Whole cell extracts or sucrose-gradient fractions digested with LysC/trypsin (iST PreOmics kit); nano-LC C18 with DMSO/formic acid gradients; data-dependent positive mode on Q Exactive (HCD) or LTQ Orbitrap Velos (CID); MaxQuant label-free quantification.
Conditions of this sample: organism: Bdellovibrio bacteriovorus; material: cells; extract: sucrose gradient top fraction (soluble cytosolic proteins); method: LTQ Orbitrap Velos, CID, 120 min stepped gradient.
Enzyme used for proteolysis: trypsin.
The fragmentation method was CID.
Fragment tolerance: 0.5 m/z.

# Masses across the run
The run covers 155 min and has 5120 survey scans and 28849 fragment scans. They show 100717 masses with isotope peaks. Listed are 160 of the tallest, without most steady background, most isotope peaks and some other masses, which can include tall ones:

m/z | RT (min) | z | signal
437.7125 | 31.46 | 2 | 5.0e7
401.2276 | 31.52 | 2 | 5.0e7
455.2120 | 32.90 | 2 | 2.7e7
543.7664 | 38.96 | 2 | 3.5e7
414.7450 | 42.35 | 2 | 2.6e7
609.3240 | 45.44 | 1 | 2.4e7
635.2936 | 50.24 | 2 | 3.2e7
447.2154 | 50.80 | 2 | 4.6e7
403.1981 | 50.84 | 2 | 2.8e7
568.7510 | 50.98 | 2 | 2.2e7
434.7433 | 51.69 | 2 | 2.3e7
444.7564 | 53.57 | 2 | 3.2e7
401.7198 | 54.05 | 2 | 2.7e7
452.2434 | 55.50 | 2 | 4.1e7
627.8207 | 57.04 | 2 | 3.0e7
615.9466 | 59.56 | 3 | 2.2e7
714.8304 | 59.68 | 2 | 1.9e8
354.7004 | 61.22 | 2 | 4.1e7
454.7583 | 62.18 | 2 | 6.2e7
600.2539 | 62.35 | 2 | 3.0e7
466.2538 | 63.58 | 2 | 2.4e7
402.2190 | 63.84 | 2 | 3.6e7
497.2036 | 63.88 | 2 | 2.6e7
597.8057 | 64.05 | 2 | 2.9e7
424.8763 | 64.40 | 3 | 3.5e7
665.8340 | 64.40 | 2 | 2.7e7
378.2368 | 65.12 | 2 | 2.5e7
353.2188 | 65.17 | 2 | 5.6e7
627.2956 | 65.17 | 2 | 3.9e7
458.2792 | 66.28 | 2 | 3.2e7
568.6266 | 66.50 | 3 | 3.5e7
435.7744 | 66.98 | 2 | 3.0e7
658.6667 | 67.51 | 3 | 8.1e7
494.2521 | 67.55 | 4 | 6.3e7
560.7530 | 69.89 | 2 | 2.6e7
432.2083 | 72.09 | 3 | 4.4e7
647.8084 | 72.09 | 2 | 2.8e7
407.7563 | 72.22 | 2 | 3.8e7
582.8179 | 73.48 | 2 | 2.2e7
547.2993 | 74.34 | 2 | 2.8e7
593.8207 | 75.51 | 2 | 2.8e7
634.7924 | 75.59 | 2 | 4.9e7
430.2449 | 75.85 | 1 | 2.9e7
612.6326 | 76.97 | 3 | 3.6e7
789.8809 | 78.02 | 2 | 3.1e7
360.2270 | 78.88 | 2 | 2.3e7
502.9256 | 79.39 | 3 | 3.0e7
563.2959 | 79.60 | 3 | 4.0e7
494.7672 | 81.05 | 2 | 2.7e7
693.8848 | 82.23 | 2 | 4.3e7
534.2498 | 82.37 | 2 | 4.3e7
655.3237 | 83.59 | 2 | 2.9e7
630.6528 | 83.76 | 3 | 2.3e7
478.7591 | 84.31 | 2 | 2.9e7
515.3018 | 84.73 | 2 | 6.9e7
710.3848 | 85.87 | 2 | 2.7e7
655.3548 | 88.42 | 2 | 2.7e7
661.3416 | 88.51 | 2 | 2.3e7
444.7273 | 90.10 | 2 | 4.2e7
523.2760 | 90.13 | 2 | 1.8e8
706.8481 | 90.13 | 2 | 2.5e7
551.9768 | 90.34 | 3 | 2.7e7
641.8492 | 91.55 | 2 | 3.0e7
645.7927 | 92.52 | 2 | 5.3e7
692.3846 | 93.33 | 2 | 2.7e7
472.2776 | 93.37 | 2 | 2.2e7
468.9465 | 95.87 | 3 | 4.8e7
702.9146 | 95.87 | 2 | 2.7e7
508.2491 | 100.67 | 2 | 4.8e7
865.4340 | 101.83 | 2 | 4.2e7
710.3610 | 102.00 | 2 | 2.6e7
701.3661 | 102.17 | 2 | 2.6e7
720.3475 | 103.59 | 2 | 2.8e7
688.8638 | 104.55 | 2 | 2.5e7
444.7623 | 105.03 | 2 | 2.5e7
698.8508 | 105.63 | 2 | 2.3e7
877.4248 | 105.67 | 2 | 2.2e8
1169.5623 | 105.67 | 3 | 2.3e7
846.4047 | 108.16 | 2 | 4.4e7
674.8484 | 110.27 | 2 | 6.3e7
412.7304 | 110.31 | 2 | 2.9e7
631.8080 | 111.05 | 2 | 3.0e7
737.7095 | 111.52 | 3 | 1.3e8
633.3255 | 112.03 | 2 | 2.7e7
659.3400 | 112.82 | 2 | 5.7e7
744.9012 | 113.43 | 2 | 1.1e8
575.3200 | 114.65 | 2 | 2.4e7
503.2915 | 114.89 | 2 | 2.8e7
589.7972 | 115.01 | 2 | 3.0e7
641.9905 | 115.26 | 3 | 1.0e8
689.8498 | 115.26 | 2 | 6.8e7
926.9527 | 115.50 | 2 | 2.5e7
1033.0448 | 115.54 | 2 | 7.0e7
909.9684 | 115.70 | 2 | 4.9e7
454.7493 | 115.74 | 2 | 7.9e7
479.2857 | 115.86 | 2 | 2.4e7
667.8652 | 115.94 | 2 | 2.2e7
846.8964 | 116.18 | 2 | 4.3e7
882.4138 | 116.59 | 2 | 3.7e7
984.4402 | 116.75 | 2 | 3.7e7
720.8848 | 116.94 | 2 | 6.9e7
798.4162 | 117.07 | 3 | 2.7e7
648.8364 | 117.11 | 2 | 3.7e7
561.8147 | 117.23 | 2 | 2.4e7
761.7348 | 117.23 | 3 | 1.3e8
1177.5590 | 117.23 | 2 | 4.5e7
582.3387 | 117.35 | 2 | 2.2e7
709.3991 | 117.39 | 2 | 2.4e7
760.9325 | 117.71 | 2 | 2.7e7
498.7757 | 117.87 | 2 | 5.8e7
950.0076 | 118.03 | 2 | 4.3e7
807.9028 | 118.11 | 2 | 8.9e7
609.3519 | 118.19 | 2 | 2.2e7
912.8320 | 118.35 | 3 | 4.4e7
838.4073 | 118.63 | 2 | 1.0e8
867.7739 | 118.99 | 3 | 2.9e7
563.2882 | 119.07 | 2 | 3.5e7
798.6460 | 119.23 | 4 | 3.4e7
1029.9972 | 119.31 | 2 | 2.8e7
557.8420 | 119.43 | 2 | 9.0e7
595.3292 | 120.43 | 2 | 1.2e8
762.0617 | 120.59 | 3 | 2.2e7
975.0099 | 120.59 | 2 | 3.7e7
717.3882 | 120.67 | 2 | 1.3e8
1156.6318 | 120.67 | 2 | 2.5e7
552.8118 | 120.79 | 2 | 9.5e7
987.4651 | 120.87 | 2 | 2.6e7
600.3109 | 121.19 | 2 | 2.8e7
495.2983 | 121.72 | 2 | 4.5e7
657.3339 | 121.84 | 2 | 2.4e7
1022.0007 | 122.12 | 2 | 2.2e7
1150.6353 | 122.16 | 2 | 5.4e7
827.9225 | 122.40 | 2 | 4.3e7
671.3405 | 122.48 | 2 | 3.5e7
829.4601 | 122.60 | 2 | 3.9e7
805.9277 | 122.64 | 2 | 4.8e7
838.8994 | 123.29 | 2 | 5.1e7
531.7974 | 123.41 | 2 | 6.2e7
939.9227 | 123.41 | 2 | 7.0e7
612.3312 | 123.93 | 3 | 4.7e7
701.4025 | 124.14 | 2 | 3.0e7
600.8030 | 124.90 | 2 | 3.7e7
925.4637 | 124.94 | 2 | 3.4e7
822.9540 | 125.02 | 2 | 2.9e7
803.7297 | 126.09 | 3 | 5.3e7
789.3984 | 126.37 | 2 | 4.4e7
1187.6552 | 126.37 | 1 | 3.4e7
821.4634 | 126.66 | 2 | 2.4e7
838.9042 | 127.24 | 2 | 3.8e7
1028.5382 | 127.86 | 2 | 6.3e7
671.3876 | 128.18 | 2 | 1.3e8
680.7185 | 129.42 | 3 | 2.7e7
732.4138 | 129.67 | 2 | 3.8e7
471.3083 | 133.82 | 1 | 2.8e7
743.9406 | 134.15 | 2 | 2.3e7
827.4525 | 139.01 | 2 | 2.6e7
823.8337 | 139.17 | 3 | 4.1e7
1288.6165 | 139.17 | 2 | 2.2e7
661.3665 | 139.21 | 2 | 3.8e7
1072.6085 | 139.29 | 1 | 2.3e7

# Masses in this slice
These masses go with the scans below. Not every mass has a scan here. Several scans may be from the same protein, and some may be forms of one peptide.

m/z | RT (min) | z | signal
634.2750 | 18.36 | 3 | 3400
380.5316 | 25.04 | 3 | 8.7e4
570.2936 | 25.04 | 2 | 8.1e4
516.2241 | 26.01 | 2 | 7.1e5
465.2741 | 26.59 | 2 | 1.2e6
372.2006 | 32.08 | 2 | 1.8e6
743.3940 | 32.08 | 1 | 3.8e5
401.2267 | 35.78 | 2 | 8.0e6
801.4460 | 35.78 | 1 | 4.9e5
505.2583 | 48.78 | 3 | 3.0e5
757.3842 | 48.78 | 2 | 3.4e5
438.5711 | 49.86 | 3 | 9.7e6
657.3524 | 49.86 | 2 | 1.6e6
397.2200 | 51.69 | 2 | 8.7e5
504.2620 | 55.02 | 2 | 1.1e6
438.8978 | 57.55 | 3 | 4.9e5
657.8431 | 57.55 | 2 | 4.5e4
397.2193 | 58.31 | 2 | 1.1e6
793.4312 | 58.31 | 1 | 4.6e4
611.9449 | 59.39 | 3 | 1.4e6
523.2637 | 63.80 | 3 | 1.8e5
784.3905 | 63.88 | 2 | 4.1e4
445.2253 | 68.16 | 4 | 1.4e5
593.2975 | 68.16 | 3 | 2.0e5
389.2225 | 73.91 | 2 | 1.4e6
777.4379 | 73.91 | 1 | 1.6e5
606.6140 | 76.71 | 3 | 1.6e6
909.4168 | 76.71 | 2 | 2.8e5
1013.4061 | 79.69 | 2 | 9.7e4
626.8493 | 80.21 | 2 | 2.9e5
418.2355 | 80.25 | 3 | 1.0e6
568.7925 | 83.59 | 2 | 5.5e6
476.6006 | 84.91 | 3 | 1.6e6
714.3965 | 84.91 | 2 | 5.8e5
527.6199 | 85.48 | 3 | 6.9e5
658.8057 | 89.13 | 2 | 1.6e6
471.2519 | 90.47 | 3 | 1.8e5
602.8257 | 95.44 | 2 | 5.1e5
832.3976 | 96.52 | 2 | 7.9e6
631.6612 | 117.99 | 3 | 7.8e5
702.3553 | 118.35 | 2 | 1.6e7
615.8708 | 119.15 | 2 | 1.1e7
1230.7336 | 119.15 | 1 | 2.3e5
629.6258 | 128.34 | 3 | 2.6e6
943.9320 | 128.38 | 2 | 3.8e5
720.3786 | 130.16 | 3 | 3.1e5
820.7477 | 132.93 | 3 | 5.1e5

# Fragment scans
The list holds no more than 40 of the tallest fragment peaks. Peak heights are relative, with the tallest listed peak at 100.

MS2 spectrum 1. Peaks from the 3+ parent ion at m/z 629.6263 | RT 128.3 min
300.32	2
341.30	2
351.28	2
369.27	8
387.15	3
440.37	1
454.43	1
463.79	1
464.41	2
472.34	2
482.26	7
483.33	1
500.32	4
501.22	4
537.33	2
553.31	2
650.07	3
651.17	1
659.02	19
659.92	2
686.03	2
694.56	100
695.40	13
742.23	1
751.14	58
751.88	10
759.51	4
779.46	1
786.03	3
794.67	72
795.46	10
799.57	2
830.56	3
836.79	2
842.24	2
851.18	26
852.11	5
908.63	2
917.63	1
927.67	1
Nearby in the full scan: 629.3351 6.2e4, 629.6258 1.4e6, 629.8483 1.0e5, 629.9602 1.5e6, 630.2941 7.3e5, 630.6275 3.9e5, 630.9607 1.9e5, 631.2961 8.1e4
Fragment ions: {"b3": 300.32, "y3": 351.28, "b4-H2O": 369.27, "b4": 387.15, "b5-H2O": 482.26, "b5-H2O isotope": 483.33, "b5": 500.32, "y10^2": 659.02, "y11^2": 694.56, "y12^2": 751.14, "y13^2": 794.67, "y14^2": 851.18}
Putative peptide: ADLSIAENFFHMC[Carbamidomethyl]FGK
Probability correct: 0.99
From: Citrate synthase (cit, Q6MK98)

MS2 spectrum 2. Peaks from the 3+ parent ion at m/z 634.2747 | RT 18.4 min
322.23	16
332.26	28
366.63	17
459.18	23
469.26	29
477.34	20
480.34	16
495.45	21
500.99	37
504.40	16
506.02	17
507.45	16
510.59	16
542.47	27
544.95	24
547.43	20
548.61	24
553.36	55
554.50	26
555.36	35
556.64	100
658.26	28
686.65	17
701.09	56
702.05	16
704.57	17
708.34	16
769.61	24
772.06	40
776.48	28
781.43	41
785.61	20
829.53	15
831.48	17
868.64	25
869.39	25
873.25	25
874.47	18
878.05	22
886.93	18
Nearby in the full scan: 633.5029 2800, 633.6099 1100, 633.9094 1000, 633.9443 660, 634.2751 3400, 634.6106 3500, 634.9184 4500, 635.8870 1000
Fragment ions: nothing assigned
Putative peptide: unknown

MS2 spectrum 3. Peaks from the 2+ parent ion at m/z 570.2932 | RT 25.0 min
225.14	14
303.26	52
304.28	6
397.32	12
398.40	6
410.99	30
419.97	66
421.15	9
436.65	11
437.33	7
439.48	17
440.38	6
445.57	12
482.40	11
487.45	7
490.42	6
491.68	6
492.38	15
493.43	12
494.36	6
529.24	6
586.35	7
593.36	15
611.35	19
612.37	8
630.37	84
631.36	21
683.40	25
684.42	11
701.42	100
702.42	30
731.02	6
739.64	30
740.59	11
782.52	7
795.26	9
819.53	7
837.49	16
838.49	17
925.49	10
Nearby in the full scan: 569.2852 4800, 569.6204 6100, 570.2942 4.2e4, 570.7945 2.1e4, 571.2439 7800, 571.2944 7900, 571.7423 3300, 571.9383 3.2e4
Fragment ions: {"y2": 303.26, "y7^2": 419.97, "b5-H2O": 492.38, "y4": 529.24, "b6-H2O": 593.36, "b6": 611.35, "y5": 630.37, "y5 isotope": 631.36, "y6-H2O": 683.40, "y6": 701.42, "y6 isotope": 702.42, "b8-H2O": 819.53, "b8": 837.49, "y7": 838.49, "y8": 925.49}
Putative peptide: LTSHATPEQR
Probability correct: 0.99
From: Coenzyme A biosynthesis bifunctional protein CoaBC (dfp, Q6MHI1)

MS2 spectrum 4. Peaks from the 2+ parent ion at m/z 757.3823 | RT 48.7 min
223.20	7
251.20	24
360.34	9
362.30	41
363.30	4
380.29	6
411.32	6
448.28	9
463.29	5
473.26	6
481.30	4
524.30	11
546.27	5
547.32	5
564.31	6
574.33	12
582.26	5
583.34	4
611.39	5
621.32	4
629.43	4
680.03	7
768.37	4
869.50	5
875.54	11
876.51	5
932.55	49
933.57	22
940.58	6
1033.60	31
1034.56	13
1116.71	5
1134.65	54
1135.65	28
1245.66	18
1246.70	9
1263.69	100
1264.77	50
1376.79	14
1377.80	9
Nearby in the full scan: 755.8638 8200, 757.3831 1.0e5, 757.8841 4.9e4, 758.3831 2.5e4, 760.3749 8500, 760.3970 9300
Fragment ions: {"a2": 223.20, "b2": 251.20, "y3": 360.34, "b3-H2O": 362.30, "b3-H2O isotope": 363.30, "b3": 380.29, "b4-H2O": 463.29, "y4": 473.26, "b4": 481.30, "b5-H2O": 564.31, "y5": 574.33, "b5": 582.26, "a6": 611.39, "b6-H2O": 621.32, "y13-H2O^2": 680.03, "b7": 768.37, "b8": 869.50, "y8": 875.54, "y8 isotope": 876.51, "y9": 932.55, "y9 isotope": 933.57, "b9": 940.58, "y10": 1033.60, "y10 isotope": 1034.56, "y11-H2O": 1116.71, "y11": 1134.65, "y11 isotope": 1135.65, "y12-H2O": 1245.66, "y12": 1263.69, "y12 isotope": 1264.77, "y13": 1376.79, "y13 isotope": 1377.80}
Putative peptide: HLETTGETATLANR
Probability correct: 0.99
From: Alanine--tRNA ligase (alaS, P61698)

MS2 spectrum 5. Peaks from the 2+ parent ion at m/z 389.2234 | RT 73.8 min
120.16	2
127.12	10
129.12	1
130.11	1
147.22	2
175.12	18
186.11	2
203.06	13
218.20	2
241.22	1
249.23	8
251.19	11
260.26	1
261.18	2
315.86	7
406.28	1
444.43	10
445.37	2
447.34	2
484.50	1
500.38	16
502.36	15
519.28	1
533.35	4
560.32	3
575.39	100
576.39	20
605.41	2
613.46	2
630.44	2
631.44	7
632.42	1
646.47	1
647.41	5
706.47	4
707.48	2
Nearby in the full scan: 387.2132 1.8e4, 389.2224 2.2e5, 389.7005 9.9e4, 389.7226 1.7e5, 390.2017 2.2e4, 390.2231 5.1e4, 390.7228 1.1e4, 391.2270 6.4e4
Fragment ions: {"y1": 147.22, "a2": 175.12, "b2": 203.06, "y2": 218.20, "y4": 444.43, "y4 isotope": 445.37, "b5": 560.32, "y5": 575.39, "y5 isotope": 576.39, "b6": 631.44, "b6 isotope": 632.42, "y6": 706.47, "y6 isotope": 707.48}
Putative peptide: AMMLLAK
Probability correct: 0.99
From: Citrate synthase (cit, Q6MK98)

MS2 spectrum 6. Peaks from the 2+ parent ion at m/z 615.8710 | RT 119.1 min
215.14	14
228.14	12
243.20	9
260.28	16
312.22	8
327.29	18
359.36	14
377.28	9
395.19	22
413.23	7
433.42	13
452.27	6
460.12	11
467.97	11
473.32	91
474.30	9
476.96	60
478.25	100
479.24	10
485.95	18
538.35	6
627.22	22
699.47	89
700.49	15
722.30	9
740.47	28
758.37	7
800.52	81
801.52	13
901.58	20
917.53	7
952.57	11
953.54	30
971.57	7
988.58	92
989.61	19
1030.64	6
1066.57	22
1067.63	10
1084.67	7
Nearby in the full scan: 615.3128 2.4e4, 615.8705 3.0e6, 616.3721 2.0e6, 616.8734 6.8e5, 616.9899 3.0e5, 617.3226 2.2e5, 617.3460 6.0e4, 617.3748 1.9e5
Fragment ions: {"a2": 215.14, "b2 or y2-NH3": 243.20, "y2": 260.28, "b3-H2O": 312.22, "y3": 359.36, "b4-H2O": 413.23, "y4": 473.32, "y4 isotope": 474.30, "y9-H2O^2": 485.95, "y6": 699.47, "y6 isotope": 700.49, "b7-H2O": 740.47, "b7": 758.37, "y7": 800.52, "y7 isotope": 801.52, "y8": 901.58, "b9-H2O": 953.54, "y9": 988.58, "y9 isotope": 989.61, "b10-H2O": 1066.57}
Putative peptide: EISTTLLNVIK
Probability correct: 0.99
From: Citrate synthase (cit, Q6MK98)

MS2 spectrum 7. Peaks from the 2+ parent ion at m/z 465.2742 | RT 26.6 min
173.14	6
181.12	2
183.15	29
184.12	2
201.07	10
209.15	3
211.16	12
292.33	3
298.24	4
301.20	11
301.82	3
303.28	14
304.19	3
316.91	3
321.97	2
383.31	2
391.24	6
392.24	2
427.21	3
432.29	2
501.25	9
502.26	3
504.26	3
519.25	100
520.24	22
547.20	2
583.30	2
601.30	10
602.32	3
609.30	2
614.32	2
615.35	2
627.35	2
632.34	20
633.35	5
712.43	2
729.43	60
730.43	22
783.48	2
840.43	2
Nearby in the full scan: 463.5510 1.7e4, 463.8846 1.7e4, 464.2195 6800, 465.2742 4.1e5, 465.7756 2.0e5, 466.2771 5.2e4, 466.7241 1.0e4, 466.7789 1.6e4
Fragment ions: {"a2": 173.14, "b2-H2O": 183.15, "b2": 201.07, "b3": 298.24, "y2": 303.28, "y5^2": 316.91, "y3": 432.29, "y4-H2O": 501.25, "y4": 519.25, "y4 isotope": 520.24, "b6-H2O": 609.30, "y5-H2O": 614.32, "b6": 627.35, "y5": 632.34, "y5 isotope": 633.35, "y6-NH3": 712.43, "y6": 729.43, "y6 isotope": 730.43, "b7": 783.48}
Putative peptide: VTPISERK
Probability correct: 0.99
From: Citrate synthase (cit, Q6MK98)

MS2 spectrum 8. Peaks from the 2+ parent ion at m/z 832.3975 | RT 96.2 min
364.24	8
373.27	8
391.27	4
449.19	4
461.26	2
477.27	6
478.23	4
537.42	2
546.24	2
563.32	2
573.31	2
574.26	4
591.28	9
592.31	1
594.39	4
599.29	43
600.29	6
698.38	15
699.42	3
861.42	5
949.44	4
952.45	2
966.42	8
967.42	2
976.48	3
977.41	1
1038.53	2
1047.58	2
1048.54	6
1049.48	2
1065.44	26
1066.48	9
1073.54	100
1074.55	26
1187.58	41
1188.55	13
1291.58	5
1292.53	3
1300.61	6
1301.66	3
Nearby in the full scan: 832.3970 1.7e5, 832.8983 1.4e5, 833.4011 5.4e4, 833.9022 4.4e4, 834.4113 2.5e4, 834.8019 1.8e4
Fragment ions: {"b3": 364.24, "y3": 373.27, "a4": 449.19, "b4": 477.27, "a5": 563.32, "b5-H2O": 573.31, "b5-NH3": 574.26, "b5": 591.28, "b5 isotope": 592.31, "y10^2": 594.39, "y5": 599.29, "y5 isotope": 600.29, "y6": 698.38, "y6 isotope": 699.42, "y7": 861.42, "b8-NH3": 949.44, "b8": 966.42, "b8 isotope": 967.42, "y8": 976.48, "y8 isotope": 977.41, "b9-H2O": 1047.58, "b9-NH3": 1048.54, "b9-NH3 isotope": 1049.48, "b9": 1065.44, "b9 isotope": 1066.48, "y9": 1073.54, "y9 isotope": 1074.55, "y10": 1187.58, "y10 isotope": 1188.55, "b11": 1291.58, "b11 isotope": 1292.53, "y11": 1300.61, "y11 isotope": 1301.66}
Putative peptide: AEYINPDYVPEPEK
Probability correct: 0.99
From: Citrate synthase (cit, Q6MK98)

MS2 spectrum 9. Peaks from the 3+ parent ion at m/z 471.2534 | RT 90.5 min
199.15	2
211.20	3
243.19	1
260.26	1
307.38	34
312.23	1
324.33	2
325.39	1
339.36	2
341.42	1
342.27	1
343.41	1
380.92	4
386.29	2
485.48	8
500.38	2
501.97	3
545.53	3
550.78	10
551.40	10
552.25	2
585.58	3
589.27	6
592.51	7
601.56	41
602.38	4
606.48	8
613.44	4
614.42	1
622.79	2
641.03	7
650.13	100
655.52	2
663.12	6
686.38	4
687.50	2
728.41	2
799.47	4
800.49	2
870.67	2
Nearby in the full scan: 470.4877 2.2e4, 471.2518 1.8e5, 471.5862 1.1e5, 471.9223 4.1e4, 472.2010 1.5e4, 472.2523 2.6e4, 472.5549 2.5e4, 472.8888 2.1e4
Fragment ions: {"b2": 211.20, "b6^2": 307.38, "y8^2": 485.48, "y9^2 or b10-H2O^2": 550.78, "y10-H2O^2": 592.51, "y10^2": 601.56, "y11-H2O^2": 641.03, "y11^2": 650.13, "y5": 728.41}
Putative peptide: IPTMVAADYRFK
Probability correct: 0.99
From: Citrate synthase (cit, Q6MK98)

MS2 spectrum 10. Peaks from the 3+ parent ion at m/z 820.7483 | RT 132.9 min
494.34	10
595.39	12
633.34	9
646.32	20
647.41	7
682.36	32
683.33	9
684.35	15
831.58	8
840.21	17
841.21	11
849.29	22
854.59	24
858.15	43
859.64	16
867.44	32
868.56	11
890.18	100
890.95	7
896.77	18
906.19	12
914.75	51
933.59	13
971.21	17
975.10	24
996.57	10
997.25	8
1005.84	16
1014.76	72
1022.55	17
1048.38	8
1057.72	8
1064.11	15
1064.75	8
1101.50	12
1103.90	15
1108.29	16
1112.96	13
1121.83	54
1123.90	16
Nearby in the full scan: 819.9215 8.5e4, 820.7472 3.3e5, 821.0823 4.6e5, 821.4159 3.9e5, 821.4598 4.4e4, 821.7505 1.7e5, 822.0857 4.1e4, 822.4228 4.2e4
Fragment ions: {"y4": 494.34, "y5": 595.39, "b6": 633.34, "y6": 682.36, "y6 isotope": 683.33, "y12^2": 684.35, "a8": 831.58, "b15^2": 854.59, "y15^2": 858.15, "b8": 859.64, "y8": 867.44, "y8 isotope": 868.56, "b16^2": 890.18, "y16^2": 914.75, "b17^2": 933.59, "y17^2": 971.21, "b18-H2O^2": 975.10, "y9-H2O": 996.57, "y18^2": 1014.76, "b9": 1022.55, "b19^2": 1057.72, "y19^2": 1064.11, "y10": 1101.50, "b20^2": 1108.29, "y20^2": 1121.83}
Putative peptide: AFDVSLILYAEHSFNASTFTAR
Probability correct: 0.99
From: Citrate synthase (cit, Q6MK98)

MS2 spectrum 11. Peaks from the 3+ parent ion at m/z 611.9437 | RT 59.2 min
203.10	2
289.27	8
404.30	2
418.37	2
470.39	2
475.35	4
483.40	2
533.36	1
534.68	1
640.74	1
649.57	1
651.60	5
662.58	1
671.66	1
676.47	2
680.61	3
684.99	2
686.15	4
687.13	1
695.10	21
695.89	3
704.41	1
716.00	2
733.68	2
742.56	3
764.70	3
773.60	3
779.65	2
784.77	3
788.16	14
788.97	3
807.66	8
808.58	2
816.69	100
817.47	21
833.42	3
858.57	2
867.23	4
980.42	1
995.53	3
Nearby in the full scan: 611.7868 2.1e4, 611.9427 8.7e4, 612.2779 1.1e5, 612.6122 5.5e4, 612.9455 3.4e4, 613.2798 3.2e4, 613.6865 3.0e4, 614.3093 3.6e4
Fragment ions: {"y2": 289.27, "y3": 404.30, "y4": 475.35, "b5": 533.36, "y11^2": 651.60, "b12^2": 680.61, "y12^2": 695.10, "b13^2": 716.00, "b14^2": 773.60, "y13^2": 788.16, "y14-H2O^2": 807.66, "y14^2": 816.69, "y7": 833.42, "y15^2": 867.23}
Putative peptide: TTGWSAHIM[Oxidation]EQTADNR
Probability correct: 0.99
From: Citrate synthase (cit, Q6MK98)

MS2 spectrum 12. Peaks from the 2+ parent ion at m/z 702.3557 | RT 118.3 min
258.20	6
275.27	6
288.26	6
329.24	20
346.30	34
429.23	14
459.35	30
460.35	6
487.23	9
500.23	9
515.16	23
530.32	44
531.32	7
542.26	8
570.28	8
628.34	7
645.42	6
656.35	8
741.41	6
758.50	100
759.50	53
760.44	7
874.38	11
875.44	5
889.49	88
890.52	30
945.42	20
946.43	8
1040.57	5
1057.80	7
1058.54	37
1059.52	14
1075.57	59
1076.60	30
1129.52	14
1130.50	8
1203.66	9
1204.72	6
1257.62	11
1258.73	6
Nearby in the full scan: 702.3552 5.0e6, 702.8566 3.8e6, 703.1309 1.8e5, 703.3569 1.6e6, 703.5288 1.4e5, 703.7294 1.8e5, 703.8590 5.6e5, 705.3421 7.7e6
Fragment ions: {"y2-NH3": 258.20, "y2": 275.27, "b3 or y3-NH3": 329.24, "y3": 346.30, "y4": 459.35, "y4 isotope": 460.35, "a4": 487.23, "b4": 515.16, "y5": 530.32, "y5 isotope": 531.32, "y6": 645.42, "y7": 758.50, "y7 isotope": 759.50, "b7": 874.38, "b7 isotope": 875.44, "y8": 889.49, "y8 isotope": 890.52, "b8": 945.42, "b8 isotope": 946.43, "b9-H2O": 1040.57, "b9": 1058.54, "b9 isotope": 1059.52, "y9": 1075.57, "y9 isotope": 1076.60, "b10": 1129.52, "b10 isotope": 1130.50, "y10": 1203.66, "y10 isotope": 1204.72, "b11": 1257.62, "b11 isotope": 1258.73}
Putative peptide: AEQWMLDALAQK
Probability correct: 0.50
Alternative assignments: AEQWMIDALAQK (prob. 0.50)
The sequence fits with Ile and with Leu.
From: Citrate synthase (cit, Q6MK98)

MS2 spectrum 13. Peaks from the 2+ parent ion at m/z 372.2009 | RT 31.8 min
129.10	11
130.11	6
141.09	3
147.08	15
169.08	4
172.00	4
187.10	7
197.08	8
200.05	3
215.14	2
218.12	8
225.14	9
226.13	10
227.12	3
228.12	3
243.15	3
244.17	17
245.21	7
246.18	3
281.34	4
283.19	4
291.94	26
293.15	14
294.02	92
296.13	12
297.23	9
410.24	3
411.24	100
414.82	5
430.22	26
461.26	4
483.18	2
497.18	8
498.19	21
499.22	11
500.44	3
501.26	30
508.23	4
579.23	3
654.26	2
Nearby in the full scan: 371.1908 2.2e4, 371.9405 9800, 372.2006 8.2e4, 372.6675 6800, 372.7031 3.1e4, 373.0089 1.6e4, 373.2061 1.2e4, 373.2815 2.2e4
Fragment ions: {"y1-H2O": 129.10, "y1": 147.08, "y2-H2O": 200.05, "a2": 215.14, "y2": 218.12, "b2-H2O": 225.14, "b2": 243.15, "b3-H2O": 296.13, "b4-H2O": 411.24, "y4": 430.22, "y5-H2O": 483.18, "a5": 498.19, "y5": 501.26, "b5-H2O": 508.23, "b6-H2O": 579.23}
Putative peptide: EIADPAK
Probability correct: 0.95
From: Citrate synthase (cit, Q6MK98)

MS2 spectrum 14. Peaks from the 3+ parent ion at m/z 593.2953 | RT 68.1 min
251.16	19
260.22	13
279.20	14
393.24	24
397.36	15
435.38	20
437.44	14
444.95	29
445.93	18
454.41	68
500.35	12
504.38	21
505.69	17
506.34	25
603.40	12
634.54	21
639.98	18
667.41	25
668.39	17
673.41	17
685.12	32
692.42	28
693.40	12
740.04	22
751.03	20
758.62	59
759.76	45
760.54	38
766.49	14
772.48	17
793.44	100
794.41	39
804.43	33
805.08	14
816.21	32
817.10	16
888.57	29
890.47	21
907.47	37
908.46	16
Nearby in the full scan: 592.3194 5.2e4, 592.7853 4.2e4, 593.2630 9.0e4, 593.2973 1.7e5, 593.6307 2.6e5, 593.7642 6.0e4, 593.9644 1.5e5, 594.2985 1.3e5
Fragment ions: {"y2": 260.22, "y8^2": 444.95, "y11^2": 634.54, "y12^2": 685.12, "y6": 692.42, "y6 isotope": 693.40, "b13-H2O^2": 751.03, "y13^2": 758.62, "y14^2": 816.21, "y8": 888.57, "b7": 890.47}
Putative peptide: FDFTHNKPVSSEEIK
Probability correct: 0.99
From: Alanine--tRNA ligase (alaS, P61698)

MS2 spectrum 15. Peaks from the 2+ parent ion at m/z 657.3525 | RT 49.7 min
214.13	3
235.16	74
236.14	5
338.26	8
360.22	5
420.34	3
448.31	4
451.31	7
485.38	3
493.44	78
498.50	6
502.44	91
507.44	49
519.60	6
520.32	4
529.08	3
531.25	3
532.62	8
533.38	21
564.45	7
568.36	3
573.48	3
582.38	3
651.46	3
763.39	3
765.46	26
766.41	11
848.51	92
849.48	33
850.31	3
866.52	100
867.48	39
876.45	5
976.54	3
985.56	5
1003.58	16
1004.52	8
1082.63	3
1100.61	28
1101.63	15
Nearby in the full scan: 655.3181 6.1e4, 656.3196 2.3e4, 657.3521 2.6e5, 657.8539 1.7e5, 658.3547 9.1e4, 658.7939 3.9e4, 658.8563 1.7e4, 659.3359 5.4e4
Fragment ions: {"b2": 214.13, "y2": 338.26, "a4": 420.34, "b4": 448.31, "y3": 451.31, "y8-H2O^2": 493.44, "y8^2": 502.44, "b5-H2O": 531.25, "y4": 564.45, "y5": 651.46, "y6": 765.46, "y6 isotope": 766.41, "y7": 866.52, "y7 isotope": 867.48, "b9": 976.54, "y8-H2O": 985.56, "y8": 1003.58, "y8 isotope": 1004.52, "y9-H2O": 1082.63, "y9": 1100.61, "y9 isotope": 1101.63}
Putative peptide: VNPHTNSLIYR
Probability correct: 0.99
From: Citrate synthase (cit, Q6MK98)

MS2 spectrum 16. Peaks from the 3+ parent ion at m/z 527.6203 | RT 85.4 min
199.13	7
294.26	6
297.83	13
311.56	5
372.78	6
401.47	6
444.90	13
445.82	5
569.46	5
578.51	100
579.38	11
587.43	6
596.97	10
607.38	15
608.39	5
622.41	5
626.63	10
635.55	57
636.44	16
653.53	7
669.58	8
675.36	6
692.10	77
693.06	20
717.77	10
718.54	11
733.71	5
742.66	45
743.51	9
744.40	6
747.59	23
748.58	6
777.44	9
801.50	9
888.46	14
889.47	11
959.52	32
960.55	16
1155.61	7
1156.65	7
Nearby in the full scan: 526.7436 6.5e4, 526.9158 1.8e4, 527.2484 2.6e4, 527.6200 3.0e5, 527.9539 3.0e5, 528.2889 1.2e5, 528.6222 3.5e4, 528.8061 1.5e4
Fragment ions: nothing assigned
Putative peptide: none found

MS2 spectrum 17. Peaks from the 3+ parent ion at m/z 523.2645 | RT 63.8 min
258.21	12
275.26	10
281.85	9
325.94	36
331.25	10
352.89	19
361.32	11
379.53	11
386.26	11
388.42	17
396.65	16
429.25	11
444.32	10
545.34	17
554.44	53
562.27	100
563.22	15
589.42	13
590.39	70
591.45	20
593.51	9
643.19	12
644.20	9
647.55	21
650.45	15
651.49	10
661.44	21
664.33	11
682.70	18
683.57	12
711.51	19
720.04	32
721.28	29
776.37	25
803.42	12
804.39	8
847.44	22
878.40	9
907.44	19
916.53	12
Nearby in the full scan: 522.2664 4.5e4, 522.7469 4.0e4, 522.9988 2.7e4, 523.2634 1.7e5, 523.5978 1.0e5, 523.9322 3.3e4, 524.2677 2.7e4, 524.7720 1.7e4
Fragment ions: {"y2": 275.26, "y5^2": 281.85, "y6^2": 331.25, "b6^2": 361.32, "y3-H2O": 386.26, "b7^2": 396.65, "b10-H2O^2 or y5-NH3": 545.34, "b10^2": 554.44, "y5": 562.27, "y5 isotope": 563.22, "b5": 590.39, "b5 isotope": 591.45, "b12^2": 647.55, "y6": 661.44, "b13^2 or y13-H2O^2": 711.51, "y13^2": 720.04, "y7": 776.37, "y8": 847.44, "b8": 907.44}
Putative peptide: KYAQVMADVTGEQK
Probability correct: 0.99
From: Citrate synthase (cit, Q6MK98)

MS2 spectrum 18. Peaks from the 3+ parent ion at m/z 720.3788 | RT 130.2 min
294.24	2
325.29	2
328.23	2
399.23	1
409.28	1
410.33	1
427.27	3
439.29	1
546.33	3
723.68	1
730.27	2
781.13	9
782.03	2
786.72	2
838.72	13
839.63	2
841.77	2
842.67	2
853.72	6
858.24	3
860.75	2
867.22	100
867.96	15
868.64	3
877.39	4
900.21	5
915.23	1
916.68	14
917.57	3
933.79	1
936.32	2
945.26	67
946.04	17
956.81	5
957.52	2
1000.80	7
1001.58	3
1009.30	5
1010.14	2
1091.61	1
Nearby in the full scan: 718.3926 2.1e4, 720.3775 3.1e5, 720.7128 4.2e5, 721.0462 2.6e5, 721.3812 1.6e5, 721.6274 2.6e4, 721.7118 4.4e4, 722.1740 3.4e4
Fragment ions: {"y2": 294.24, "b5": 427.27, "y4": 546.33, "y13^2": 781.13, "y14^2": 838.72, "y15^2": 867.22, "y7": 877.39, "y16^2": 916.68, "y17^2": 945.26, "y18^2": 1009.30}
Putative peptide: AAQGVGDDLLQTLFLAHDFK
Probability correct: 0.99
From: Coenzyme A biosynthesis bifunctional protein CoaBC (dfp, Q6MHI1)

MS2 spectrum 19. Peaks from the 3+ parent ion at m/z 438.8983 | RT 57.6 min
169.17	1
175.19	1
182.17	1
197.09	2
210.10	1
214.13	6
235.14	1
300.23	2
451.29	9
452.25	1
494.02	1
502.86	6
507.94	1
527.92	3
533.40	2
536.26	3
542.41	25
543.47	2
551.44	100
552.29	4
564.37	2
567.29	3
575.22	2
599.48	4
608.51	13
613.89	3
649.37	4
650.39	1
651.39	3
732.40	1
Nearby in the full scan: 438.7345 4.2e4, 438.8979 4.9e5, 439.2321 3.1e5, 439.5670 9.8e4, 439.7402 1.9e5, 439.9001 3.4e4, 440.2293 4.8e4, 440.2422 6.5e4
Against scan 15, this peptide measures about 0.98 Da heavier. Shared peaks include scan 15's b2, y3, y5 and y8^2.
Fragment ions: {"b2-NH3": 197.09, "b2": 214.13, "y3": 451.29, "y3 isotope": 452.25, "y8^2": 502.86, "y9-H2O^2": 542.41, "y9^2": 551.44, "y10-H2O^2": 599.48, "y10^2": 608.51, "y5": 651.39}
Putative peptide: VNPHTN[Deamidated]SLIYR
Probability correct: 0.95
From: Citrate synthase (cit, Q6MK98)

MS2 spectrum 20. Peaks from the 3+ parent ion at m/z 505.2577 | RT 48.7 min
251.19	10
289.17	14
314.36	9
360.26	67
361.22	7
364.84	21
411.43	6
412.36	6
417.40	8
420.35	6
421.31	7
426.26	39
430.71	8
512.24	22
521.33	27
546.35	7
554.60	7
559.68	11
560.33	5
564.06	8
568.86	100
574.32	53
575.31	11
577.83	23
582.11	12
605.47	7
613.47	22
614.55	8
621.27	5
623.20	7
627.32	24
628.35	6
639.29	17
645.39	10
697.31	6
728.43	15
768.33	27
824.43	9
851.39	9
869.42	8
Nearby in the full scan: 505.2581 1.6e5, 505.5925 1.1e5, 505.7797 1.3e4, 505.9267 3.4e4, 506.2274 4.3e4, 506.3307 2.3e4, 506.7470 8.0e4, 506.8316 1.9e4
Same neutral mass as scan 4, in a different charge state and at about the same time. The peaks in common include that scan's b2, b7, b8, y3 and y5.
Fragment ions: {"b2": 251.19, "y2": 289.17, "y3": 360.26, "y3 isotope": 361.22, "y7-H2O^2": 364.84, "b8-H2O^2": 426.26, "b10-H2O^2": 512.24, "b10^2": 521.33, "b11-H2O^2": 568.86, "y5": 574.32, "y5 isotope": 575.31, "b11^2": 577.83, "b12^2": 613.47, "b6-H2O": 621.27, "y6-H2O": 627.32, "b6": 639.29, "y6": 645.39, "y7-H2O": 728.43, "b7": 768.33, "b8-H2O": 851.39, "b8": 869.42}
Putative peptide: HLETTGETATLANR
Probability correct: 0.99
From: Alanine--tRNA ligase (alaS, P61698)

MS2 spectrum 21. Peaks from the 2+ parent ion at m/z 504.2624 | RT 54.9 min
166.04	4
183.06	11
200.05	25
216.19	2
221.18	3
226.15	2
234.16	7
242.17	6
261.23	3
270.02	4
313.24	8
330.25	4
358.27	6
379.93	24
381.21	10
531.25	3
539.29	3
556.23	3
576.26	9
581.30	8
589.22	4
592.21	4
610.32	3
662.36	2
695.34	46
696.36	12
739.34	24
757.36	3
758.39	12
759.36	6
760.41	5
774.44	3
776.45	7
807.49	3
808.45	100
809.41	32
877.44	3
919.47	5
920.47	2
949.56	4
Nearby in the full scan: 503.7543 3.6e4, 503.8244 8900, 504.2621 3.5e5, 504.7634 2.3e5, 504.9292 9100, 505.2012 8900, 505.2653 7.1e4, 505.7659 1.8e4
Fragment ions: {"b2-NH3": 183.06, "b2": 200.05, "y2-H2O": 216.19, "y2": 234.16, "b3": 313.24, "y3": 381.21, "b5-NH3": 539.29, "b5": 556.23, "y5": 581.30, "b6-NH3": 610.32, "y6": 695.34, "y6 isotope": 696.36, "b7-NH3": 757.36, "b7": 774.44, "y7": 808.45, "y7 isotope": 809.41, "y8-NH3": 919.47, "y8-NH3 isotope": 920.47}
Putative peptide: AQLNEAFSK
Probability correct: 0.99
From: Alanine--tRNA ligase (alaS, P61698)

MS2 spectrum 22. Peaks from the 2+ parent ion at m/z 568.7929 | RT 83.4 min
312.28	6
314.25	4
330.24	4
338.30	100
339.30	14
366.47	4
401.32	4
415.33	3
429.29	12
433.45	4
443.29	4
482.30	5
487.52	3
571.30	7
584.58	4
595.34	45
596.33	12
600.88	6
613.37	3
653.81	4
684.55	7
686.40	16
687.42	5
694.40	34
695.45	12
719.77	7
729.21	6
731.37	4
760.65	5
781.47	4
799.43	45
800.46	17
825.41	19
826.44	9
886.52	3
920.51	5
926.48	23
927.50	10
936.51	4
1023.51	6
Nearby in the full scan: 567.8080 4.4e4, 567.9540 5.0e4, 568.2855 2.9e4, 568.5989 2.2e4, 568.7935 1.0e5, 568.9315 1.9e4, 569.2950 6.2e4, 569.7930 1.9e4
Fragment ions: {"b3": 312.28, "y2": 338.30, "a4": 415.33, "b4": 443.29, "y5": 595.34, "y5 isotope": 596.33, "b6": 613.37, "b7": 684.55, "y6": 694.40, "y6 isotope": 695.45, "b8-H2O": 781.47, "b8": 799.43, "b8 isotope": 800.46, "y7": 825.41, "y7 isotope": 826.44, "y8": 926.48, "y8 isotope": 927.50, "y9": 1023.51}
Putative peptide: IPTMVAADYR
Probability correct: 0.99
From: Citrate synthase (cit, Q6MK98)

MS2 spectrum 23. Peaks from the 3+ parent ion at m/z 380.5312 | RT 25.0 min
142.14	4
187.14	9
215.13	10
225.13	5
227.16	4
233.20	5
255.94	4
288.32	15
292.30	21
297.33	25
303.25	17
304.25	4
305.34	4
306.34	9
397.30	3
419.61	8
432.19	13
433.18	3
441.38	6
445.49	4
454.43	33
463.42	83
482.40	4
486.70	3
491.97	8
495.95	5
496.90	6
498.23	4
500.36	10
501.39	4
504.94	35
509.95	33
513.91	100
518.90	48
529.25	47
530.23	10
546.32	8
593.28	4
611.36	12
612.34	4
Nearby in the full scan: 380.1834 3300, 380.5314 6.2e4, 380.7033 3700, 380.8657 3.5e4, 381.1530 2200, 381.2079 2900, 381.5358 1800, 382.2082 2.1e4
The same neutral mass as scan 3, in a different charge state and at about the same time. Shared peaks include scan 3's b6, y2 and y4.
Fragment ions: {"a2": 187.14, "b2": 215.13, "b6-H2O^2": 297.33, "y2": 303.25, "b6^2": 306.34, "y7^2 or b8^2": 419.61, "y3": 432.19, "y3 isotope": 433.18, "y8^2": 463.42, "y9^2": 513.91, "y4": 529.25, "y4 isotope": 530.23, "b6-H2O": 593.28, "b6": 611.36}
Putative peptide: LTSHATPEQR
Probability correct: 0.99
From: Coenzyme A biosynthesis bifunctional protein CoaBC (dfp, Q6MHI1)

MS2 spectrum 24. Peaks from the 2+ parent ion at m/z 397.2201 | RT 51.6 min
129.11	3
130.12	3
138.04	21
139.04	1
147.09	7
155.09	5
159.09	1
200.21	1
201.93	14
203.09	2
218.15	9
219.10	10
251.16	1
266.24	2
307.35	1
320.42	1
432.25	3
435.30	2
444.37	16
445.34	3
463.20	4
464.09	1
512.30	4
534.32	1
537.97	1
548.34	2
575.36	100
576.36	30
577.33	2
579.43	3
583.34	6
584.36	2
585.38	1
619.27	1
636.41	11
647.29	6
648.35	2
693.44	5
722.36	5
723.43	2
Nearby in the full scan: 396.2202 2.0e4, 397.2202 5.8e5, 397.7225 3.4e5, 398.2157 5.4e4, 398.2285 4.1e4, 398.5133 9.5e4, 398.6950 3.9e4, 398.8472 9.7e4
Against scan 5, the neutral mass is about 15.99 Da heavier. Shared peaks include scan 5's y1, y2, y4 and y5. Moved by the same mass: scan 5's b2 to 219.10, b6 to 647.29, y6 to 722.36.
Fragment ions: {"y1-H2O": 129.11, "y1-NH3": 130.12, "y1": 147.09, "y2": 218.15, "b2": 219.10, "y4": 444.37, "y4 isotope": 445.34, "b4": 463.20, "b4 isotope": 464.09, "a5": 548.34, "y5": 575.36, "b6": 647.29, "b6 isotope": 648.35, "y6": 722.36, "y6 isotope": 723.43}
Putative peptide: AM[Oxidation]MLLAK
Probability correct: 0.99
From: Citrate synthase (cit, Q6MK98)

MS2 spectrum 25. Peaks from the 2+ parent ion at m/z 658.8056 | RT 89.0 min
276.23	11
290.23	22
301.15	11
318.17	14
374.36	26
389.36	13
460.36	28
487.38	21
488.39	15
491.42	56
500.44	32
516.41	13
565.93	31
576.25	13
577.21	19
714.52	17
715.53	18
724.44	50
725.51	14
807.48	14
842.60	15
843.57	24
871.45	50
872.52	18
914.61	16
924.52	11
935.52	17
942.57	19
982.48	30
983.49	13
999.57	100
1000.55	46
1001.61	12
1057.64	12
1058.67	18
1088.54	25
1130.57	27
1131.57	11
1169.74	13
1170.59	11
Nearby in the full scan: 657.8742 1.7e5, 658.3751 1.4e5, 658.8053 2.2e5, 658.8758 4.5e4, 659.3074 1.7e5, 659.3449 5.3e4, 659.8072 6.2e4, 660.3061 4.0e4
Fragment ions: {"y2": 276.23, "a2": 290.23, "b2-NH3": 301.15, "b2": 318.17, "y3": 389.36, "y4": 460.36, "y8-H2O^2": 491.42, "y8^2": 500.44, "y9^2": 565.93, "b4-NH3": 576.25, "y6": 724.44, "y6 isotope": 725.51, "y7": 871.45, "y7 isotope": 872.52, "y8-NH3": 982.48, "y8-NH3 isotope": 983.49, "y8": 999.57, "y8 isotope": 1000.55, "y9": 1130.57, "y9 isotope": 1131.57}
Putative peptide: WMQM[Oxidation]YTALEK
Probability correct: 0.99
From: Citrate synthase (cit, Q6MK98)

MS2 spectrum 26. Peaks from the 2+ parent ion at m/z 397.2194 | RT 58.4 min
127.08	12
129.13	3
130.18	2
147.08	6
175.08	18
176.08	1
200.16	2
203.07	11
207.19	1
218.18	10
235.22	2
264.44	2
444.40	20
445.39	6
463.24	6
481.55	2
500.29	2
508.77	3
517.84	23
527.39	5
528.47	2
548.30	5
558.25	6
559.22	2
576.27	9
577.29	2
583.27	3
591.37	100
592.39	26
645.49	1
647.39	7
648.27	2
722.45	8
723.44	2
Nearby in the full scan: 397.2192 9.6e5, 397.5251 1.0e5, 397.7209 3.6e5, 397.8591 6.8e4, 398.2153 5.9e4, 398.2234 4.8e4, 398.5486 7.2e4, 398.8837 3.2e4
Same precursor as scan 24, but 7 min later. A modification may sit on another residue here, which would move the fragments between the two sites. Shared peaks include that scan's b4, b6, y1, y2, y4 and y6.
Fragment ions: {"y1-H2O": 129.13, "y1": 147.08, "a2": 175.08, "y2-H2O": 200.16, "b2": 203.07, "y2": 218.18, "y4": 444.40, "y4 isotope": 445.39, "b4": 463.24, "a5": 548.30, "b5-H2O": 558.25, "b5-H2O isotope": 559.22, "b5": 576.27, "b5 isotope": 577.29, "y5": 591.37, "y5 isotope": 592.39, "b6": 647.39, "b6 isotope": 648.27, "y6": 722.45, "y6 isotope": 723.44}
Putative peptide: AMM[Oxidation]LLAK
Probability correct: 0.99
From: Citrate synthase (cit, Q6MK98)

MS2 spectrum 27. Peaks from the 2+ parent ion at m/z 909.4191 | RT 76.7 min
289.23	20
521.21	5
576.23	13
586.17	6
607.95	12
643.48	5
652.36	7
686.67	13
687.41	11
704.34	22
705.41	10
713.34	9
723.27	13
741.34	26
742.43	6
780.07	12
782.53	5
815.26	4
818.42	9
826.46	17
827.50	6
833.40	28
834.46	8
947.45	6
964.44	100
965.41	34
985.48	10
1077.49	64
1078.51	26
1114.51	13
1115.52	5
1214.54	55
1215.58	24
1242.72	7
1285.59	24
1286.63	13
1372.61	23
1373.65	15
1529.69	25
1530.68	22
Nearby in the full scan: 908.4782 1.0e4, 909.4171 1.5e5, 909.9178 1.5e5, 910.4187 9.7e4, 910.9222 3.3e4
Relative to scan 11, the neutral mass is about 15.99 Da lighter. Shared peaks include scan 11's y2 and y7. Shifted by that mass, divided by the ion's charge: that scan's y11^2 to 643.48, y13^2 to 780.07.
Fragment ions: {"y2": 289.23, "y5": 576.23, "b6-H2O": 586.17, "y10^2": 607.95, "y11^2": 643.48, "y6": 704.34, "y6 isotope": 705.41, "a7": 713.34, "b7-H2O": 723.27, "b7": 741.34, "b7 isotope": 742.43, "y13^2": 780.07, "y7-H2O": 815.26, "a8": 826.46, "y7": 833.40, "y7 isotope": 834.46, "y8-NH3": 947.45, "y8": 964.44, "y8 isotope": 965.41, "b9": 985.48, "y9": 1077.49, "y9 isotope": 1078.51, "b10": 1114.51, "b10 isotope": 1115.52, "y10": 1214.54, "y10 isotope": 1215.58, "b11": 1242.72, "y11": 1285.59, "y11 isotope": 1286.63, "y12": 1372.61, "y12 isotope": 1373.65, "b14": 1529.69, "b14 isotope": 1530.68}
Putative peptide: TTGWSAHIMEQTADNR
Probability correct: 0.99
From: Citrate synthase (cit, Q6MK98)

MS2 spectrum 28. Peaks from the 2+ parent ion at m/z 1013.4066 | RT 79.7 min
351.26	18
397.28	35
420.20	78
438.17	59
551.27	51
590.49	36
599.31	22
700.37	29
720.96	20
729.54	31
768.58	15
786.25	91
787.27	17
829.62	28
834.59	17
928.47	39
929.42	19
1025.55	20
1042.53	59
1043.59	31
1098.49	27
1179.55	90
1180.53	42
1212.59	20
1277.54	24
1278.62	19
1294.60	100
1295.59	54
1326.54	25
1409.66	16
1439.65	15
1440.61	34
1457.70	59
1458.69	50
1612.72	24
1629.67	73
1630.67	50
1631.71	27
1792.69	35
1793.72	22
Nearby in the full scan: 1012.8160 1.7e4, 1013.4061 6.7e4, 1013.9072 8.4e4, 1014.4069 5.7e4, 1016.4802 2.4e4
Fragment ions: nothing assigned
Putative peptide: unidentified

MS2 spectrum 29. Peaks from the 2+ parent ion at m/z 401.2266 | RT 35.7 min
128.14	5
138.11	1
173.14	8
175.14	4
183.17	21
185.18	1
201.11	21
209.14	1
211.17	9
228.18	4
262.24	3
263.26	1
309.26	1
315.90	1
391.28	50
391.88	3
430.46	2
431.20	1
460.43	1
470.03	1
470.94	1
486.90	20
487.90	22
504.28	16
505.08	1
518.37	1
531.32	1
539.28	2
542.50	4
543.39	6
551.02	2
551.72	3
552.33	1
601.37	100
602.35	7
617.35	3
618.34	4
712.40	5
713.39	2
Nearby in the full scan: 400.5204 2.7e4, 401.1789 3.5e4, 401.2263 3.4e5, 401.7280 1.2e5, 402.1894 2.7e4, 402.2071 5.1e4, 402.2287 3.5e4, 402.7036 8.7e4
Relative to scan 7, the neutral mass is about 128.10 Da lighter. The peaks in common include scan 7's b2. Moved by the same mass: scan 7's y2 to 175.14 (y1 here), y4 to 391.28 (y3 here), y5 to 504.28 (y4 here), y6 to 601.37 (y5 here).
Fragment ions: {"a2": 173.14, "y1": 175.14, "b2-H2O": 183.17, "b2": 201.11, "y3": 391.28, "y4": 504.28, "y5": 601.37, "y5 isotope": 602.35}
Putative peptide: VTPISER
Probability correct: 0.85
From: Citrate synthase (cit, Q6MK98)

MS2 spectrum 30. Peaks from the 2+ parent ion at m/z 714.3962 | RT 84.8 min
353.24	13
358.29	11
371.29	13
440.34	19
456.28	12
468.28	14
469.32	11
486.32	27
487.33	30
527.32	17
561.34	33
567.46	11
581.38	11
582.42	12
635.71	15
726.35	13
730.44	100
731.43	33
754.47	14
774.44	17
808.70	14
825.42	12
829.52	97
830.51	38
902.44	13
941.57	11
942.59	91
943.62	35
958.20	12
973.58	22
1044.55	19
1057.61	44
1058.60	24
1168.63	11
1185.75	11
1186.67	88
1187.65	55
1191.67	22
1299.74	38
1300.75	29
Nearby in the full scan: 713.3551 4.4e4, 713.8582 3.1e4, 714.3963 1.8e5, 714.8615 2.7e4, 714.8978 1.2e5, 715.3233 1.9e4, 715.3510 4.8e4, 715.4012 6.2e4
Fragment ions: {"b3-H2O": 353.24, "b3": 371.29, "b4-H2O": 468.28, "b4": 486.32, "y4": 487.33, "b5-H2O": 581.38, "b5-NH3": 582.42, "y6": 730.44, "y6 isotope": 731.43, "y7": 829.52, "y7 isotope": 830.51, "b8": 941.57, "y8": 942.59, "y8 isotope": 943.62, "y9": 1057.61, "y9 isotope": 1058.60, "y10-H2O": 1168.63, "y10": 1186.67, "y10 isotope": 1187.65, "y11": 1299.74, "y11 isotope": 1300.75}
Putative peptide: KIEDLVNEQIAR
Probability correct: 0.99
From: Alanine--tRNA ligase (alaS, P61698)

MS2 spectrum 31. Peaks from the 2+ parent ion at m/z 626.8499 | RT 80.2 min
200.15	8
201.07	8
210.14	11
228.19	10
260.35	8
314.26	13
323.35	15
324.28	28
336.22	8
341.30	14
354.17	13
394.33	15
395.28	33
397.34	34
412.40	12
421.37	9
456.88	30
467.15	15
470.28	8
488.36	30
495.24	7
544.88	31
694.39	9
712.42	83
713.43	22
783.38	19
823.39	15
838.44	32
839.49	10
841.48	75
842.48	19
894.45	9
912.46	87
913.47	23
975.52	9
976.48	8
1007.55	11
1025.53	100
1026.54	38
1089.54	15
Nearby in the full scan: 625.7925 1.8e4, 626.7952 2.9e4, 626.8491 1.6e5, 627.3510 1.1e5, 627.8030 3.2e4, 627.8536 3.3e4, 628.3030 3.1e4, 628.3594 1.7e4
Fragment ions: {"a2": 200.15, "b2-H2O": 210.14, "b2": 228.19, "y2": 260.35, "b3-H2O": 323.35, "b3-NH3": 324.28, "b3": 341.30, "b4-H2O": 394.33, "b4-NH3": 395.28, "y3": 397.34, "b4": 412.40, "y7^2": 421.37, "y8^2": 456.88, "y4-NH3": 495.24, "y6-H2O": 694.39, "y6": 712.42, "y6 isotope": 713.43, "y7-H2O": 823.39, "b8-H2O": 838.44, "y7": 841.48, "y7 isotope": 842.48, "y8-H2O": 894.45, "y8": 912.46, "y8 isotope": 913.47, "b9-H2O": 975.52, "y9-H2O": 1007.55, "y9": 1025.53, "y9 isotope": 1026.54, "b10-NH3": 1089.54}
Putative peptide: QVLAEVTDHLK
Probability correct: 0.99
From: Alanine--tRNA ligase (alaS, P61698)

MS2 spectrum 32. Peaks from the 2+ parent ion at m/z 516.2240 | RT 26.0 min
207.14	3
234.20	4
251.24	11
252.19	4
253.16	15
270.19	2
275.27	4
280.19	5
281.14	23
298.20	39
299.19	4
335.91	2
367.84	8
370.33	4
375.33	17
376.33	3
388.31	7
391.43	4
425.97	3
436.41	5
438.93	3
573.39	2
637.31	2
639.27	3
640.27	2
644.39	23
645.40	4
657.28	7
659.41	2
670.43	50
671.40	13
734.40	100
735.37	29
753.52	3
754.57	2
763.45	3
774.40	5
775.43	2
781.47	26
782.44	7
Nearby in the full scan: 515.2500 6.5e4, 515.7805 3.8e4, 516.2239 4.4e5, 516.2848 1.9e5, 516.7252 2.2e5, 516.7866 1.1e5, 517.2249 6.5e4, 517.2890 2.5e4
Fragment ions: {"b2-H2O": 280.19, "b2-NH3": 281.14, "b2": 298.20, "y6^2": 367.84, "y3": 375.33, "y3 isotope": 376.33, "y7^2": 436.41, "y5": 637.31, "b5-H2O": 639.27, "b5": 657.28, "y6": 734.40, "y6 isotope": 735.37}
Putative peptide: C[Carbamidomethyl]HPM[Oxidation]DSIR
Probability correct: 0.99
From: Citrate synthase (cit, Q6MK98)

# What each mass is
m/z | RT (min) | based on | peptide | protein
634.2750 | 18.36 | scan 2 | not assigned | -
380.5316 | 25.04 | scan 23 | LTSHATPEQR | dfp
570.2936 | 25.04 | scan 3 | LTSHATPEQR | dfp
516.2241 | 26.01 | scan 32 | C[Carbamidomethyl]HPM[Oxidation]DSIR | cit
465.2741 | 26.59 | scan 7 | VTPISERK | cit
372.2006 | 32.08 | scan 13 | EIADPAK | cit
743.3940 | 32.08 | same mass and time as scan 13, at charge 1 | EIADPAK | cit
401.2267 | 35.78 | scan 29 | VTPISER | cit
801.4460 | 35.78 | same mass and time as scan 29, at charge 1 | VTPISER | cit
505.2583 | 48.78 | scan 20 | HLETTGETATLANR | alaS
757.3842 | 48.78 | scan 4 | HLETTGETATLANR | alaS
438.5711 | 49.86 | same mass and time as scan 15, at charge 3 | VNPHTNSLIYR | cit
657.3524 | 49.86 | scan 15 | VNPHTNSLIYR | cit
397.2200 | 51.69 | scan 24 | AM[Oxidation]MLLAK | cit
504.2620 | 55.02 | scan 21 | AQLNEAFSK | alaS
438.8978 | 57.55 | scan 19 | VNPHTN[Deamidated]SLIYR | cit
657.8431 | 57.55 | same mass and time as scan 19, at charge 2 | VNPHTN[Deamidated]SLIYR | cit
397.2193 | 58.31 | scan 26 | AMM[Oxidation]LLAK | cit
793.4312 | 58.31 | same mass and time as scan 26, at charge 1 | AMM[Oxidation]LLAK | cit
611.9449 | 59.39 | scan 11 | TTGWSAHIM[Oxidation]EQTADNR | cit
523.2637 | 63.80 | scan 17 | KYAQVMADVTGEQK | cit
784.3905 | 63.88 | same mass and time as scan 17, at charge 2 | KYAQVMADVTGEQK | cit
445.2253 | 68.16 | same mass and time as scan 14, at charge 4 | FDFTHNKPVSSEEIK | alaS
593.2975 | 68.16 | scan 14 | FDFTHNKPVSSEEIK | alaS
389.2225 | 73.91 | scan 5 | AMMLLAK | cit
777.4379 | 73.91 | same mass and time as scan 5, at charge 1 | AMMLLAK | cit
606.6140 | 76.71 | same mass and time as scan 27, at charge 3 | TTGWSAHIMEQTADNR | cit
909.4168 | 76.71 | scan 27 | TTGWSAHIMEQTADNR | cit
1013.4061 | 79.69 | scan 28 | not assigned | -
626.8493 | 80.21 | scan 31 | QVLAEVTDHLK | alaS
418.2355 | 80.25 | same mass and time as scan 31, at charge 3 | QVLAEVTDHLK | alaS
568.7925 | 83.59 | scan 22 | IPTMVAADYR | cit
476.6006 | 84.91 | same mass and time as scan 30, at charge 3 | KIEDLVNEQIAR | alaS
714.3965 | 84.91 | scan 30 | KIEDLVNEQIAR | alaS
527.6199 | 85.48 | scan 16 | not assigned | -
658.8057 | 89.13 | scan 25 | WMQM[Oxidation]YTALEK | cit
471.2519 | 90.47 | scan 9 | IPTMVAADYRFK | cit
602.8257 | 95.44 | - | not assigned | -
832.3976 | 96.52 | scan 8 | AEYINPDYVPEPEK | cit
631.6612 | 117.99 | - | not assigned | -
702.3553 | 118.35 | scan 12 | AEQWMLDALAQK (I or L uncertain) | cit
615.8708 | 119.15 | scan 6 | EISTTLLNVIK | cit
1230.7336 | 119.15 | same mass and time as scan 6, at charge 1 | EISTTLLNVIK | cit
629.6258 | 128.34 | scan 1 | ADLSIAENFFHMC[Carbamidomethyl]FGK | cit
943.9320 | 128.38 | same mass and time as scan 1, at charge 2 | ADLSIAENFFHMC[Carbamidomethyl]FGK | cit
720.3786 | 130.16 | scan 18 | AAQGVGDDLLQTLFLAHDFK | dfp
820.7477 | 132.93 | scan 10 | AFDVSLILYAEHSFNASTFTAR | cit

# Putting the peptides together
- Scans 1, 5, 6, 7, 8, 9, 10, 11, 12, 13, 15, 17, 19, 22, 24, 25, 26, 27, 29 and 32: 16 peptides of Citrate synthase (cit, Q6MK98). These scans cover residues 2-15, 35-45, 88-98, 104-111, 136-154, 164-179, 188-209, 247-265, 288-311, 350-365 and 381-388 of its 388 residues.
- Scans 3, 18 and 23: 2 peptides of Coenzyme A biosynthesis bifunctional protein CoaBC (dfp, Q6MHI1). These scans cover residues 86-105 and 342-351 of its 415 residues.
- Scans 4, 14, 20, 21, 30 and 31: 5 peptides of Alanine--tRNA ligase (alaS, P61698). These scans cover residues 613-639, 749-762, 818-828 and 892-900 of its 907 residues.